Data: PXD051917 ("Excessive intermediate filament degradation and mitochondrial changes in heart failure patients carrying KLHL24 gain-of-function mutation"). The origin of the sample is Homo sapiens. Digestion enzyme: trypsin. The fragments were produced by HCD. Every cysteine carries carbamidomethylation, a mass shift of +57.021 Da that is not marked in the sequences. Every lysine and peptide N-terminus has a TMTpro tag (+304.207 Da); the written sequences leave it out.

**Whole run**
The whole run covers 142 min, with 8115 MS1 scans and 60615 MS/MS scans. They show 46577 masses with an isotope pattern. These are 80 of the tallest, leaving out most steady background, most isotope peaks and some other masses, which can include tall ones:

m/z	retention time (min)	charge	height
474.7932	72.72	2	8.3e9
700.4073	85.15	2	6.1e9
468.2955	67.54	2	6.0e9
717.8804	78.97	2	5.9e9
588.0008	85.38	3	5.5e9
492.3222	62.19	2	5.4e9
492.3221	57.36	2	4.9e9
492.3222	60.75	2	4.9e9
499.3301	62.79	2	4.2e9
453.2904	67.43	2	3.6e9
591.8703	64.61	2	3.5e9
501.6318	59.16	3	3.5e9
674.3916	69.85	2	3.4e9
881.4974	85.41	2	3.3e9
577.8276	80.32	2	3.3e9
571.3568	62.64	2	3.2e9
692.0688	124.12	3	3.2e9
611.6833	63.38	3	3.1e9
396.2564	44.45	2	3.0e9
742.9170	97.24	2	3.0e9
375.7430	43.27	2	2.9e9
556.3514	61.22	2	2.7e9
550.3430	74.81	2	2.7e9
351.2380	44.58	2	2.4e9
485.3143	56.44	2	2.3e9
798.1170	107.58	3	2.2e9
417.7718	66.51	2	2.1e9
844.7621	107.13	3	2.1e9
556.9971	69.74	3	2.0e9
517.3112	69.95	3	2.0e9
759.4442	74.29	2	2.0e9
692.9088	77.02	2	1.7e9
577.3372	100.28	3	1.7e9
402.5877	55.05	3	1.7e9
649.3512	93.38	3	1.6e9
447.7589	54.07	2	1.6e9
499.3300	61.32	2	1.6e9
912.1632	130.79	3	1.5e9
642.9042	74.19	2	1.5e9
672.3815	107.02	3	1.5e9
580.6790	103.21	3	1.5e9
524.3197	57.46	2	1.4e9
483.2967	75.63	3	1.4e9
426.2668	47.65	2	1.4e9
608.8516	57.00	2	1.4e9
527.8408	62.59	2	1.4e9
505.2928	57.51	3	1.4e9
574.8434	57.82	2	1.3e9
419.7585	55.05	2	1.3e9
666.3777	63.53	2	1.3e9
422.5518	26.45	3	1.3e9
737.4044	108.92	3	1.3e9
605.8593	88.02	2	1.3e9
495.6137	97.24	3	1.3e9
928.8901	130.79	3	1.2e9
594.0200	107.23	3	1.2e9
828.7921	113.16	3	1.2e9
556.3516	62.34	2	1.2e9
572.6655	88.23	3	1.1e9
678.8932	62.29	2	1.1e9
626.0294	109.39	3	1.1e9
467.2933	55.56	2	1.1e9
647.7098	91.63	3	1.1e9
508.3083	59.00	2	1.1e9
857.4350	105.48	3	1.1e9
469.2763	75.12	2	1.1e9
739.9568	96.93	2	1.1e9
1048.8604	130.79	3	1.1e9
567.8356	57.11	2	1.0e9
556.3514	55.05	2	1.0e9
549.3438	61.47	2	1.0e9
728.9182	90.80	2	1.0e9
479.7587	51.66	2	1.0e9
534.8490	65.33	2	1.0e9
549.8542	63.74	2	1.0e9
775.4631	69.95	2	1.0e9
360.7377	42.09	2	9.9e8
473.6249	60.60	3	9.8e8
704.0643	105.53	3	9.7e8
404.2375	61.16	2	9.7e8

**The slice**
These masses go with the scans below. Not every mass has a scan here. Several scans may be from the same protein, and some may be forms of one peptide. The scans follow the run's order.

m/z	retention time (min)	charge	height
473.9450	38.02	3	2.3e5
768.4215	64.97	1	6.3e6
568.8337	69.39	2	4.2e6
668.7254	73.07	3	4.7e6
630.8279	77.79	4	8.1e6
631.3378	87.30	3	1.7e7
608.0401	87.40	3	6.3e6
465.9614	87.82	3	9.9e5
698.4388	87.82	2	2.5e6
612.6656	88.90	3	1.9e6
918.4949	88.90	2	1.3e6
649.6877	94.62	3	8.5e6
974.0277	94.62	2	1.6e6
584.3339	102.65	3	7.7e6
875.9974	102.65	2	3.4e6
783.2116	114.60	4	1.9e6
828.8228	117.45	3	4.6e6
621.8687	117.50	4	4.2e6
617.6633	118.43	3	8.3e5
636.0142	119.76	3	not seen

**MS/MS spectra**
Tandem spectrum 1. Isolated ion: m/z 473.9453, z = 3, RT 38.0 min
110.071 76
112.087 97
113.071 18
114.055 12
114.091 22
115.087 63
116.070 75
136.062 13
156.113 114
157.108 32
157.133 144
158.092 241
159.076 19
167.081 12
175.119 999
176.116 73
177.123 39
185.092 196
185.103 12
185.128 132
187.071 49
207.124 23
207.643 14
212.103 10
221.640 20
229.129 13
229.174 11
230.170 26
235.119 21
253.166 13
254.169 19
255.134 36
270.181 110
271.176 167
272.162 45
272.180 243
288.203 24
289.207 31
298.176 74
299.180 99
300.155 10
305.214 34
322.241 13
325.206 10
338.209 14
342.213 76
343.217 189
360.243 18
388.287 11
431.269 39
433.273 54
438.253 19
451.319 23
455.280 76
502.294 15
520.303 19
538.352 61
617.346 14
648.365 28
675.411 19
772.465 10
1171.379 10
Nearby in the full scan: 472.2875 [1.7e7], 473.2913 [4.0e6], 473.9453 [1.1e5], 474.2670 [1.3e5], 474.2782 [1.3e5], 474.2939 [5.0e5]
Ranked matches:
  QSQPHSK: highly likely
Peak identities: 110.071 imm H, 538.352 y2, 433.273 b1, 305.214 cleaved tag, 648.365 b3, 451.319 y1, 520.303 b2, 675.411 y3, 502.294 b2-H2O, 338.209 y3++, 772.465 y4

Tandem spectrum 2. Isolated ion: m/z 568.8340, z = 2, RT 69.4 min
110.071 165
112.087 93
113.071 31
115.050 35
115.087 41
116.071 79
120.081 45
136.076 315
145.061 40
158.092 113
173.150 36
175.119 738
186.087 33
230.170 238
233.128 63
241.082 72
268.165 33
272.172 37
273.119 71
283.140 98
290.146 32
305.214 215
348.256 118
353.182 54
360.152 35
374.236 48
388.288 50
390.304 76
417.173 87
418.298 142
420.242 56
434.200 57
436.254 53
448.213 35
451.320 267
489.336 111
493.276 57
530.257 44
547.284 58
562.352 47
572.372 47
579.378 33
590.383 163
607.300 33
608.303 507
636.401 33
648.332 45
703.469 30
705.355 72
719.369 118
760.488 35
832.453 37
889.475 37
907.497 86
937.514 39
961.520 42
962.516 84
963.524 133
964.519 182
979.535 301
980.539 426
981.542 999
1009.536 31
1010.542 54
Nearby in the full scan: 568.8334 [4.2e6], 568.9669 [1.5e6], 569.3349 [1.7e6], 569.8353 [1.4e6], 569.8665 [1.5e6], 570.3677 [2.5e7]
Ranked matches:
  LATIGSDR: about even
  IATIGSDR: about even
Peak identities for the first candidate: 175.119 y1, 305.214 cleaved tag, 590.383 b3, 418.298 b1, 719.369 y7, 158.092 y1-NH3, 489.336 b2, 112.087 imm R-NH3, 417.173 y4-NH3, 390.304 a1, 273.119 y2-NH3, 547.284 y5, 434.200 y4, 572.372 b3-H2O, 648.332 y6, 530.257 y5-NH3, 360.152 y3-NH3, 760.488 b5, 290.146 y2, 703.469 b4

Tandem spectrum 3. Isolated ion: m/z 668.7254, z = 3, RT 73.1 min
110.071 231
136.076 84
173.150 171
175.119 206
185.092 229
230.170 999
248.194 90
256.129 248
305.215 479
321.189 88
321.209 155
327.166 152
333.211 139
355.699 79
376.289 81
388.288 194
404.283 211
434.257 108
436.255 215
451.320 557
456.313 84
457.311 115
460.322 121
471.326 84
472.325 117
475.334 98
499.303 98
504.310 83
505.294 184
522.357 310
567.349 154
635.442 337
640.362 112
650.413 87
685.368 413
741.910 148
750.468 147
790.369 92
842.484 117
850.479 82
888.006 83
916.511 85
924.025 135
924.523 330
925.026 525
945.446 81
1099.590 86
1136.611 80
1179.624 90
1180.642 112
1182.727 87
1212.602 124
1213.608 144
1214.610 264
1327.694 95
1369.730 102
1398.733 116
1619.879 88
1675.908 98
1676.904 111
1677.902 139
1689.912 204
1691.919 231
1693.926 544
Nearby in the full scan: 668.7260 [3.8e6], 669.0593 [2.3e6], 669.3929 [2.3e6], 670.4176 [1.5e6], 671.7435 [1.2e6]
Ranked matches:
  MKEQEDLAK: almost certain
Peak identities: 451.320 y1, 305.215 cleaved tag, 685.368 b6++, 635.442 y3, 522.357 y2, 436.255 b1, 741.910 b7++, 750.468 y4, 1369.730 b6, 499.303 b3++, 1136.611 y7

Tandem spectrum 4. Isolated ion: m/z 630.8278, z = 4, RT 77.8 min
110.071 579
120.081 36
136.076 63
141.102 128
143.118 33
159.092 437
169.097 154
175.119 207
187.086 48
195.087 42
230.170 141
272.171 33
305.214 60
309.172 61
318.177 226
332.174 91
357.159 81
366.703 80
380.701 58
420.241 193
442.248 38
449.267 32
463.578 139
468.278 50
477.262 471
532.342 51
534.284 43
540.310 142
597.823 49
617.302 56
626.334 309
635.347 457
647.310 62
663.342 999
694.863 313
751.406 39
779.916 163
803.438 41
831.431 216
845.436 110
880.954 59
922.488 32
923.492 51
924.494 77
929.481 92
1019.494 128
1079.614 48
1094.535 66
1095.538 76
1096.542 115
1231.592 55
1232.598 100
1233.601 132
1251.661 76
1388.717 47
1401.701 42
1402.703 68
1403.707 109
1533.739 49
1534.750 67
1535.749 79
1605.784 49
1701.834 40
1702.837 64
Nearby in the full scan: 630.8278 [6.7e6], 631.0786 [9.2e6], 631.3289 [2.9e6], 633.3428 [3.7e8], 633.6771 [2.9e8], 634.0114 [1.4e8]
Ranked matches:
  DGWPAMGIHGDKSQQER: almost certain
Peak identities: 663.342 b3, 110.071 imm H, 477.262 b2, 635.347 a3, 159.092 imm W, 694.863 y9++, 626.334 y8++, 831.431 b5, 175.119 y1, 420.241 b1, 779.916 y11++, 169.097 internal PA, 540.310 y6++, 463.578 y9+++, 141.102 internal PA-CO, 1019.494 b7, 845.436 y12++, 929.481 y14++, 357.159 internal PAMG, 1251.661 y8, 647.310 y5, 305.214 cleaved tag, 880.954 y13++, 597.823 y7++, 1079.614 y6, 1388.717 y9, 195.087 internal HG, 803.438 a5, 751.406 y10++, 449.267 a2

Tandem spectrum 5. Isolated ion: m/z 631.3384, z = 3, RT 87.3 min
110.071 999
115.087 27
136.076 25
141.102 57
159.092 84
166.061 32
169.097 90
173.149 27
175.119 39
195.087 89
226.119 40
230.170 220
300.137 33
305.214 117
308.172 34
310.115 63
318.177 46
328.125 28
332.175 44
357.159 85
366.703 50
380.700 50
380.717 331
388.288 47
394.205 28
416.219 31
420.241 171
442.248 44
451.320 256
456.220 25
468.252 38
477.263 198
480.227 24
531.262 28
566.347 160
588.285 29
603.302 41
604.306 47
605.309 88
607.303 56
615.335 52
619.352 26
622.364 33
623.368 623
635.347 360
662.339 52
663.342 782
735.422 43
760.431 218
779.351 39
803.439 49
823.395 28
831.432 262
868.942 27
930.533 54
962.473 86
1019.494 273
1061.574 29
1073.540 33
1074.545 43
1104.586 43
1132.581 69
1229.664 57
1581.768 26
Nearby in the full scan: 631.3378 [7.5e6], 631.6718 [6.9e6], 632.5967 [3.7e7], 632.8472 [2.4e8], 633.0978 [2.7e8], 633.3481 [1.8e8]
Relative to scan 4, this peptide measures about 628.29 Da lighter. The peaks in common include that scan's b1, b2, b3, b5 and b7. Shifted by that mass, divided by the ion's charge: that scan's y6 to 451.320 (y1 here), y8 to 623.368 (y3 here), y9 to 760.431 (y4 here), y9++ to 380.717 (y4++ here), y14++ to 615.335 (y9++ here).
Ranked matches:
  DGWPAMGIHGDK: almost certain
Peak identities: 110.071 imm H, 663.342 b3, 623.368 y3, 635.347 a3, 380.717 y4++, 1019.494 b7, 831.432 b5, 451.320 y1, 760.431 y4, 477.263 b2, 420.241 b1, 566.347 y2, 305.214 cleaved tag, 169.097 internal PA, 195.087 internal HG, 962.473 b6, 357.159 internal PAMG, 159.092 imm W, 1132.581 b8, 310.115 internal HGD, 141.102 internal PA-CO, 1229.664 y9, 607.303 internal PAMGIH, 930.533 y6, 615.335 y9++, 803.439 a5, 1104.586 a8, 308.172 internal GIH, 300.137 internal PAM, 1061.574 y7

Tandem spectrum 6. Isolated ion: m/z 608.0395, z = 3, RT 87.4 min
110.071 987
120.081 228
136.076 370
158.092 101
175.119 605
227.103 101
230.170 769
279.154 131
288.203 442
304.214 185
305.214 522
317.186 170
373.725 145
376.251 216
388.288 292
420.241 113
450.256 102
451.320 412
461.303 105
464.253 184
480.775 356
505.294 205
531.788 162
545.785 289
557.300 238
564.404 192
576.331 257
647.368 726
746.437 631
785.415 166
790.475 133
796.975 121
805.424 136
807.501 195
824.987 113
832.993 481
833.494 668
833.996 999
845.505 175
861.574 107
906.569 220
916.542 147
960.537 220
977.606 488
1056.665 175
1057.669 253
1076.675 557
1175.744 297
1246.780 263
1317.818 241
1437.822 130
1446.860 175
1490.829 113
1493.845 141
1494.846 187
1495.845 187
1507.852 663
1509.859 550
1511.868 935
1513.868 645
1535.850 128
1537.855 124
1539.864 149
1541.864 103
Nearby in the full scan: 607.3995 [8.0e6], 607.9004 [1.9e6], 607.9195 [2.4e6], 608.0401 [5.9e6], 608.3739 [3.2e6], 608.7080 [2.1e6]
Ranked matches:
  AEAAVVAVAEKR: almost certain
Peak identities: 647.368 b4, 746.437 b5, 175.119 y1, 1076.675 y7, 305.214 cleaved tag, 977.606 y6, 1175.744 y8, 1246.780 y9, 576.331 b3, 1317.818 y10, 906.569 y5, 376.251 b1, 505.294 b2, 807.501 y4, 304.214 y2++, 845.505 b6, 1446.860 y11, 916.542 b7, 790.475 y4-NH3, 158.092 y1-NH3

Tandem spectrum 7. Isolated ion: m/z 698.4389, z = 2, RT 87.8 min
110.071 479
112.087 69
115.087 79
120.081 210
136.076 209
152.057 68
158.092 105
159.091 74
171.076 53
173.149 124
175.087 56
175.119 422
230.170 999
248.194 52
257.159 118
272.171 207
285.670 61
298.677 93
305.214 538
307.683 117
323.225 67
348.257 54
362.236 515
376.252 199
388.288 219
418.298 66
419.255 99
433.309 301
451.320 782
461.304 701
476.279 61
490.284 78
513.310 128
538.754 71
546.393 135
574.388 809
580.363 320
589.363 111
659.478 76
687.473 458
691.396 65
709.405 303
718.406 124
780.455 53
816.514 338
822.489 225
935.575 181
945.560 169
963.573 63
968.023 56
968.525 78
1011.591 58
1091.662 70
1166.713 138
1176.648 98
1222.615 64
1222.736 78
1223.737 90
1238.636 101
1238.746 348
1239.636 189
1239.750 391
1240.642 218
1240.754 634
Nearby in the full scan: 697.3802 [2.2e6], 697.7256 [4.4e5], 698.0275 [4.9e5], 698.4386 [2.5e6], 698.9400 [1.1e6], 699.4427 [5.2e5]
Ranked matches:
  GVLLEEK: almost certain
Peak identities: 574.388 b3, 451.320 y1, 461.304 b2, 305.214 cleaved tag, 362.236 b1, 687.473 b4, 816.514 b5, 580.363 y2, 709.405 y3, 433.309 a2, 822.489 y4, 935.575 y5, 945.560 b6, 546.393 a3, 659.478 a4, 691.396 y3-H2O

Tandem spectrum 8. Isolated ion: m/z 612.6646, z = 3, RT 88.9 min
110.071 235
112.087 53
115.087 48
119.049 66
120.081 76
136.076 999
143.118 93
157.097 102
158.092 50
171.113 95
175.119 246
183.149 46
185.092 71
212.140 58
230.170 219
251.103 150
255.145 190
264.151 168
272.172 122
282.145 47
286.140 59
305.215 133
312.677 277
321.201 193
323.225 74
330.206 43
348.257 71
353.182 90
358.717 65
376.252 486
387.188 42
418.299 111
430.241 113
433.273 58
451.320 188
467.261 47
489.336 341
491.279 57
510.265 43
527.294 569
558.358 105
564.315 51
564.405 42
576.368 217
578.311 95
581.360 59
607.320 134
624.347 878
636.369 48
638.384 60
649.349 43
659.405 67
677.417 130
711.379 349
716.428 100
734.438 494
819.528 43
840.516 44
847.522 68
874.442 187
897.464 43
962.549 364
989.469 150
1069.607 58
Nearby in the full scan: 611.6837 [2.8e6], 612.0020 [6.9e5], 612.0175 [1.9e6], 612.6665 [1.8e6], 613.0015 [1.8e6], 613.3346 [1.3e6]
Ranked matches:
  ALSTGLDYSPPSAPR: almost certain
Peak identities: 136.076 imm Y, 624.347 y6, 527.294 y5, 734.438 b5, 376.252 b1, 962.549 b7, 711.379 y7, 489.336 b2, 312.677 y6++, 175.119 y1, 576.368 b3, 255.145 y2-NH3, 874.442 y8, 264.151 y5++, 989.469 y9, 251.103 internal YS, 607.320 y6-NH3, 305.215 cleaved tag, 677.417 b4, 272.172 y2, 430.241 y4, 558.358 b3-H2O, 157.097 internal SP-CO, 716.428 b5-H2O, 171.113 internal GL, 143.118 internal GL-CO, 353.182 internal PPSA, 348.257 a1, 185.092 internal SP, 847.522 b6, 659.405 b4-H2O, 286.140 internal GLD, 112.087 imm R-NH3, 158.092 y1-NH3, 282.145 internal SPP, 510.265 y5-NH3, 819.528 a6, 387.188 internal TGLD

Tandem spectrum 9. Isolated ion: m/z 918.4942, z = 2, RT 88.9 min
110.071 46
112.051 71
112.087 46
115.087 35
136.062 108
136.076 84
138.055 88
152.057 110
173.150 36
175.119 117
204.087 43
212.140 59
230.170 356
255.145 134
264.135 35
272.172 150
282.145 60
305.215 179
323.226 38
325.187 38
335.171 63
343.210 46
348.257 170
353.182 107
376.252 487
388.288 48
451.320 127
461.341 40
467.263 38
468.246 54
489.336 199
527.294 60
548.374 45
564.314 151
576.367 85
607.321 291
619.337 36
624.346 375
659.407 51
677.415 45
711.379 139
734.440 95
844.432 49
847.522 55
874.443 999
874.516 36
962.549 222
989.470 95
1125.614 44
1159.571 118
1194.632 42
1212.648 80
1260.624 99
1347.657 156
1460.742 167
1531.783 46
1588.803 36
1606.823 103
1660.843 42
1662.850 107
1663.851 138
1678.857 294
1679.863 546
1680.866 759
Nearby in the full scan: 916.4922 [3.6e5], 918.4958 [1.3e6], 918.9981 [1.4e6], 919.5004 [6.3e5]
Same neutral mass as scan 8, in a different charge state and at about the same time. The peaks in common include scan 8's b7, y1, y2, y5, y6, y7, y8 and y9.
Ranked matches:
  ALSTGLDYSPPSAPR: almost certain
Peak identities: 874.443 y8, 376.252 b1, 624.346 y6, 607.321 y6-NH3, 962.549 b7, 489.336 b2, 305.215 cleaved tag, 348.257 a1, 1460.742 y14, 1347.657 y13, 272.172 y2, 711.379 y7, 255.145 y2-NH3, 1159.571 y11, 175.119 y1, 353.182 internal PPSA, 1260.624 y12, 734.440 b5, 989.470 y9, 576.367 b3, 136.076 imm Y, 1212.648 b9, 282.145 internal SPP, 527.294 y5, 847.522 b6, 659.407 b4-H2O, 343.210 y3, 112.087 imm R-NH3, 548.374 a3, 677.415 b4, 1125.614 b8, 1194.632 b9-H2O, 461.341 a2, 264.135 internal SPP-H2O

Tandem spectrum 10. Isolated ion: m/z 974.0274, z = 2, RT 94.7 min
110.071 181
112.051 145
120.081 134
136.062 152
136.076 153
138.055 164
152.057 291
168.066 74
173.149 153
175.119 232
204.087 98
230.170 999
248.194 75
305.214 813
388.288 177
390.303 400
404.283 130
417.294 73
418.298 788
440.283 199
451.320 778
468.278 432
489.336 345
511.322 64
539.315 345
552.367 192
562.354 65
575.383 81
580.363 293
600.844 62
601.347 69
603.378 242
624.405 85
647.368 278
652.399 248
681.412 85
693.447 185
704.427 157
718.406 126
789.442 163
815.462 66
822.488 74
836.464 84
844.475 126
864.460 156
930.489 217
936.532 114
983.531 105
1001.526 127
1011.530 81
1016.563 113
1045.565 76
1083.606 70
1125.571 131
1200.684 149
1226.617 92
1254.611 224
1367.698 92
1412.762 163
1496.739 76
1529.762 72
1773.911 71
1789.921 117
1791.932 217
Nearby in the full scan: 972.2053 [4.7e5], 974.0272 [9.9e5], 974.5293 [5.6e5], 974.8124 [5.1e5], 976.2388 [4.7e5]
Ranked matches:
  LANTCFNEIEK: almost certain
Peak identities: 305.214 cleaved tag, 418.298 b1, 451.320 y1, 390.303 a1, 489.336 b2, 580.363 y2, 603.378 b3, 1254.611 b8, 693.447 y3, 704.427 b4, 864.460 b5, 120.081 imm F, 1125.571 b7, 936.532 y5, 983.531 a6, 1226.617 y7-NH3, 1367.698 b9, 836.464 a5, 1011.530 b6, 575.383 a3, 1496.739 b10, 822.488 y4, 1529.762 y10, 1083.606 y6, 562.354 y2-H2O

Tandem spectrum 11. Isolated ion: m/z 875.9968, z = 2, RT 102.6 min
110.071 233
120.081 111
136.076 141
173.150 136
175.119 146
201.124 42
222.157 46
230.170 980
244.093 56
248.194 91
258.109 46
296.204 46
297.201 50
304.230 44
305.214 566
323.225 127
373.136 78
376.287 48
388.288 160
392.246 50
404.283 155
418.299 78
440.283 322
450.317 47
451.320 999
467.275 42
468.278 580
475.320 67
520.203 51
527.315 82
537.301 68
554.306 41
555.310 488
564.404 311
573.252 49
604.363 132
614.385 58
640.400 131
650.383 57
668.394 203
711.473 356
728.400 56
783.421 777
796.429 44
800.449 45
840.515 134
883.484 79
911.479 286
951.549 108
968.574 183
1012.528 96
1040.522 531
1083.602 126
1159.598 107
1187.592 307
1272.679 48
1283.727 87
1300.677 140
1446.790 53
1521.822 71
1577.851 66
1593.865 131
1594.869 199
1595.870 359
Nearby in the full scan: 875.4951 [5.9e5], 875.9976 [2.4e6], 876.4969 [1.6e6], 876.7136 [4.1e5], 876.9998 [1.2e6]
Ranked matches:
  YSIDQEFLK: almost certain
Peak identities: 451.320 y1, 783.421 b4, 468.278 b1, 305.214 cleaved tag, 1040.522 b6, 555.310 b2, 711.473 y3, 440.283 a1, 564.404 y2, 1187.592 b7, 911.479 b5, 668.394 b3, 968.574 y5, 136.076 imm Y, 1300.677 b8, 840.515 y4, 640.400 a3, 1083.602 y6, 120.081 imm F, 951.549 y5-NH3, 1159.598 a7, 1012.528 a6, 1283.727 y8, 527.315 a2, 883.484 a5, 373.136 internal DQE, 537.301 b2-H2O, 650.383 b3-H2O, 244.093 internal DQ, 520.203 internal DQEF, 1272.679 a8, 258.109 internal QE, 201.124 internal SI

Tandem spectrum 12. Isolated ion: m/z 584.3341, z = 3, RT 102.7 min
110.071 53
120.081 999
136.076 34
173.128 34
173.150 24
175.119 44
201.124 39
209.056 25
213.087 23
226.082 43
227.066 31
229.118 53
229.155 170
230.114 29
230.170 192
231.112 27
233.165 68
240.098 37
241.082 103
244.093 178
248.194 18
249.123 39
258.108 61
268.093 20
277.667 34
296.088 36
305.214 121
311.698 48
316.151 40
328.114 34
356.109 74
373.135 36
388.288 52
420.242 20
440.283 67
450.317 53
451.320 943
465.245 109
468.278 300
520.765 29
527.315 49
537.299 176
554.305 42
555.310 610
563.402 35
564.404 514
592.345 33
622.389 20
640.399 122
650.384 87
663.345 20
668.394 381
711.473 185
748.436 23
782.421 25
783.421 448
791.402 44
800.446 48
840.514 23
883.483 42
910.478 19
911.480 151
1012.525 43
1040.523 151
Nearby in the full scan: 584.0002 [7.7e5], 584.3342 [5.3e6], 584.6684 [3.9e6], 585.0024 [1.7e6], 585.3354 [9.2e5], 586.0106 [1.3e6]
The same neutral mass as scan 11, at another charge and at about the same time. Shared peaks include scan 11's b3, b4, b5, b6, y1, y2, y3 and y4.
Ranked matches:
  YSIDQEFLK: almost certain
Peak identities: 120.081 imm F, 451.320 y1, 555.310 b2, 564.404 y2, 783.421 b4, 668.394 b3, 468.278 b1, 711.473 y3, 244.093 internal DQ, 537.299 b2-H2O, 1040.523 b6, 911.480 b5, 640.399 a3, 305.214 cleaved tag, 650.384 b3-H2O, 440.283 a1, 258.108 internal QE, 229.118 internal ID, 527.315 a2, 1012.525 a6, 883.483 a5, 316.151 internal SID, 201.124 internal SI, 240.098 internal QE-H2O, 373.135 internal DQE, 173.128 internal SI-CO, 136.076 imm Y, 230.114 internal QE-CO, 840.514 y4

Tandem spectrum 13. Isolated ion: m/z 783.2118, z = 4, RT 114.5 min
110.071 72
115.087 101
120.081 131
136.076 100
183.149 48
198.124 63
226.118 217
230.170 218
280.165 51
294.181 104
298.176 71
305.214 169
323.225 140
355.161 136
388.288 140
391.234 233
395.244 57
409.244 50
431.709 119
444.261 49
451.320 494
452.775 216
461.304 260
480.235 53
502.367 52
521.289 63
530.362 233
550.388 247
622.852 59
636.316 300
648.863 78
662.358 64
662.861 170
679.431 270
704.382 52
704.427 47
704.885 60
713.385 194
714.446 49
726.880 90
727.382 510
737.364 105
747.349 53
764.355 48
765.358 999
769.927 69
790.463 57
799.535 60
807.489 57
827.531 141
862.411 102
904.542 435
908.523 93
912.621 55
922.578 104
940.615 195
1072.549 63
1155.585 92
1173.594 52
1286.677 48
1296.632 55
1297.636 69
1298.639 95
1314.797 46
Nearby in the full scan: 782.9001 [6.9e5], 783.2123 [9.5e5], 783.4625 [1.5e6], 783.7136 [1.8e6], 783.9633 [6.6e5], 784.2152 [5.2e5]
Ranked matches:
  SEDEPPLTLPKPSLIPQEVK: almost certain
Peak identities: 765.358 b4, 451.320 y1, 904.542 y5, 636.316 b3, 679.431 y3, 550.388 y2, 530.362 internal PK, 226.118 internal PQ, 452.775 y5++, 940.615 internal PKPSLI, 305.214 cleaved tag, 827.531 internal PKPSL, 355.161 internal PQE, 737.364 a4, 922.578 y11++, 862.411 b5, 908.523 b11++, 1155.585 b8-H2O, 298.176 internal PSL, 521.289 b2, 1072.549 b7, 198.124 internal PQ-CO, 790.463 y4-NH3, 807.489 y4, 395.244 y4-H2O++, 747.349 b4-H2O, 502.367 internal PK-CO, 1173.594 b8, 280.165 internal PSL-H2O, 409.244 internal PPLT, 714.446 internal PKPS, 444.261 y5-NH3++, 1286.677 b9, 1314.797 y9

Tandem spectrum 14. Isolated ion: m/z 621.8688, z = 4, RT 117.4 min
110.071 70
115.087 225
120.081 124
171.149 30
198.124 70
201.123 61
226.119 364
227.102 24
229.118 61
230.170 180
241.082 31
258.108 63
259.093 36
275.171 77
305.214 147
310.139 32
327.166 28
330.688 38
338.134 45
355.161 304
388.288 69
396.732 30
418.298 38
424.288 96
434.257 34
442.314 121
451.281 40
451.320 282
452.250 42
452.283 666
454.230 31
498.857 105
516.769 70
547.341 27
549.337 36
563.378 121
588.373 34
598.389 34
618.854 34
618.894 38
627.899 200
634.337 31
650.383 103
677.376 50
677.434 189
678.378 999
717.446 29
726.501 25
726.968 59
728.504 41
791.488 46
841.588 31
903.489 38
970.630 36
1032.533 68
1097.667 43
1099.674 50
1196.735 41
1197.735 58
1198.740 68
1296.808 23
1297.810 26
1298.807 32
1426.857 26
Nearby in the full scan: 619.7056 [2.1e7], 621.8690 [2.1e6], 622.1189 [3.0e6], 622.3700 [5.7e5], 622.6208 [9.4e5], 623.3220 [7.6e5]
Ranked matches:
  FPEPQEVVEELKK: almost certain
Peak identities: 678.378 b3, 452.283 b1, 226.119 internal PQ, 355.161 internal EPQ, 451.320 y1, 627.899 y5++, 677.434 y6++, 305.214 cleaved tag, 120.081 imm F, 563.378 y4++, 442.314 y2++, 498.857 y3++, 650.383 a3, 424.288 a1, 198.124 internal PQ-CO, 1032.533 b6, 258.108 internal QE, 229.118 internal EV, 201.123 internal EV-CO, 726.968 y7++, 791.488 y8++, 618.894 y5-H2O++, 903.489 b5, 259.093 internal EE, 549.337 b2, 454.230 internal PQEV, 241.082 internal EE-H2O, 227.102 internal PE

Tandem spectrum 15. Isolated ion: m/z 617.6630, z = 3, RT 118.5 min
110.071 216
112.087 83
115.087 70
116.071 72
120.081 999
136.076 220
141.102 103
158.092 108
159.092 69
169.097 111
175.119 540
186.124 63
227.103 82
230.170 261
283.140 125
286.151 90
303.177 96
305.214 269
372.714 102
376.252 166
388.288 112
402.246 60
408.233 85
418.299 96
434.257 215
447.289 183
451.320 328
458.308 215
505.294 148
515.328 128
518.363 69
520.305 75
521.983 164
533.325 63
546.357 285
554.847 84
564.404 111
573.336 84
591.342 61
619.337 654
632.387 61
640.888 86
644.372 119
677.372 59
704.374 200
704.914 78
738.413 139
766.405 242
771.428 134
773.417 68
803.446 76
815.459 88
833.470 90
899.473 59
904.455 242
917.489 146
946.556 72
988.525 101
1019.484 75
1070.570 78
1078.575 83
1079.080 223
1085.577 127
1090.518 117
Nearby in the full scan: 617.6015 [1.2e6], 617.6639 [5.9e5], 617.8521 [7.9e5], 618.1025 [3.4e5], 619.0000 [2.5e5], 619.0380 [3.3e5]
Ranked matches:
  EANFPANVMDVIAR: almost certain
Peak identities: 120.081 imm F, 619.337 b3, 175.119 y1, 305.214 cleaved tag, 766.405 b4, 434.257 b1, 458.308 y4, 704.374 y6, 505.294 b2, 917.489 y8, 738.413 a4, 1085.577 y10, 283.140 internal PAN, 169.097 internal PA, 158.092 y1-NH3, 141.102 internal PA-CO, 988.525 y9, 573.336 y5, 112.087 imm R-NH3, 803.446 y7, 591.342 a3, 899.473 y8-H2O

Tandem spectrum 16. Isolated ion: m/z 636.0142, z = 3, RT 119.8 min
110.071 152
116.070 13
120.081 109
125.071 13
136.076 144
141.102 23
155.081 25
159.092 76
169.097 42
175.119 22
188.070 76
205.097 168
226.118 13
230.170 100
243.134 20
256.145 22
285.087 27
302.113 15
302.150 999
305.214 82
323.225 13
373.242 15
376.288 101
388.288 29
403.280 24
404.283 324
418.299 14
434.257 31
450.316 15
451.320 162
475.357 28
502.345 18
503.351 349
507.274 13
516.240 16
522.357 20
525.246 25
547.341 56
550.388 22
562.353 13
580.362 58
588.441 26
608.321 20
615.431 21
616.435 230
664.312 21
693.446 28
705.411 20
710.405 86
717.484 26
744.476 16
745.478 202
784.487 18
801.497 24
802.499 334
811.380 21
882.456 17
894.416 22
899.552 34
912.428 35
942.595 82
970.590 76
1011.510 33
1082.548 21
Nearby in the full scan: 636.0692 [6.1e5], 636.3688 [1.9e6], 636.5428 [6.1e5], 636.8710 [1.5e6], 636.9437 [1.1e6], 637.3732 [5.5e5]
Ranked matches:
  ELYWDAMLEK: highly likely
Peak identities: 451.320 y1, 136.076 imm Y, 710.405 b3, 305.214 cleaved tag, 159.092 imm W, 580.362 y2, 547.341 b2, 1011.510 b5, 434.257 b1, 693.446 y3, 1082.548 b6, 562.353 y2-H2O

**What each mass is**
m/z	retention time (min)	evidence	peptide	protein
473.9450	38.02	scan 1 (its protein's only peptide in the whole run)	QSQPHSK	KIAA0753 (rests on one peptide)
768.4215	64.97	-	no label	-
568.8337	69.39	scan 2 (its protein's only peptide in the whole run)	LATIGSDR (I or L uncertain)	SEPTIN9 (or a close relative) (rests on one peptide)
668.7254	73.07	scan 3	MKEQEDLAK	ARFGAP3
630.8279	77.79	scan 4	DGWPAMGIHGDKSQQER	DDX5
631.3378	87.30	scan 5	DGWPAMGIHGDK	DDX5
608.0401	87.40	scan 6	AEAAVVAVAEKR	SELENOH
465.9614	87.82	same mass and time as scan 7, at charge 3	GVLLEEK	MICALL1
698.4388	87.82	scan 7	GVLLEEK	MICALL1
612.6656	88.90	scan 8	ALSTGLDYSPPSAPR	ATXN1
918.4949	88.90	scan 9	ALSTGLDYSPPSAPR	ATXN1
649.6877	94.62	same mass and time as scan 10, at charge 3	LANTCFNEIEK	ARFGAP3
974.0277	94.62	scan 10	LANTCFNEIEK	ARFGAP3
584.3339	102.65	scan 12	YSIDQEFLK	NLN
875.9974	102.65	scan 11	YSIDQEFLK	NLN
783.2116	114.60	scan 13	SEDEPPLTLPKPSLIPQEVK	ATXN1
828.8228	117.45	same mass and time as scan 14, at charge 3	FPEPQEVVEELKK	SELENOH
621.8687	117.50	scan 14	FPEPQEVVEELKK	SELENOH
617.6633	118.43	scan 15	EANFPANVMDVIAR	DDX5
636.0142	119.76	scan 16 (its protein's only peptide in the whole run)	ELYWDAMLEK	ZNF446 (rests on one peptide)

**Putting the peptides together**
- Scans 3 and 10: 2 peptides of ADP-ribosylation factor GTPase-activating protein 3 (ARFGAP3, Q9NP61). These scans cover residues 237-247 and 255-263 of its 516 residues.
- Scans 4, 5 and 15: 3 peptides of Probable ATP-dependent RNA helicase DDX5 (DDX5, P17844). These scans cover residues 98-111 and 364-380 of its 614 residues.
- Scans 6 and 14: 2 peptides of Selenoprotein H (SELENOH, Q8IZQ5). These scans cover residues 10-21 and 107-119 of its 122 residues.
- Scans 8, 9 and 13: 2 peptides of Ataxin-1 (ATXN1, P54253). These scans cover residues 80-94 and 785-804 of its 815 residues.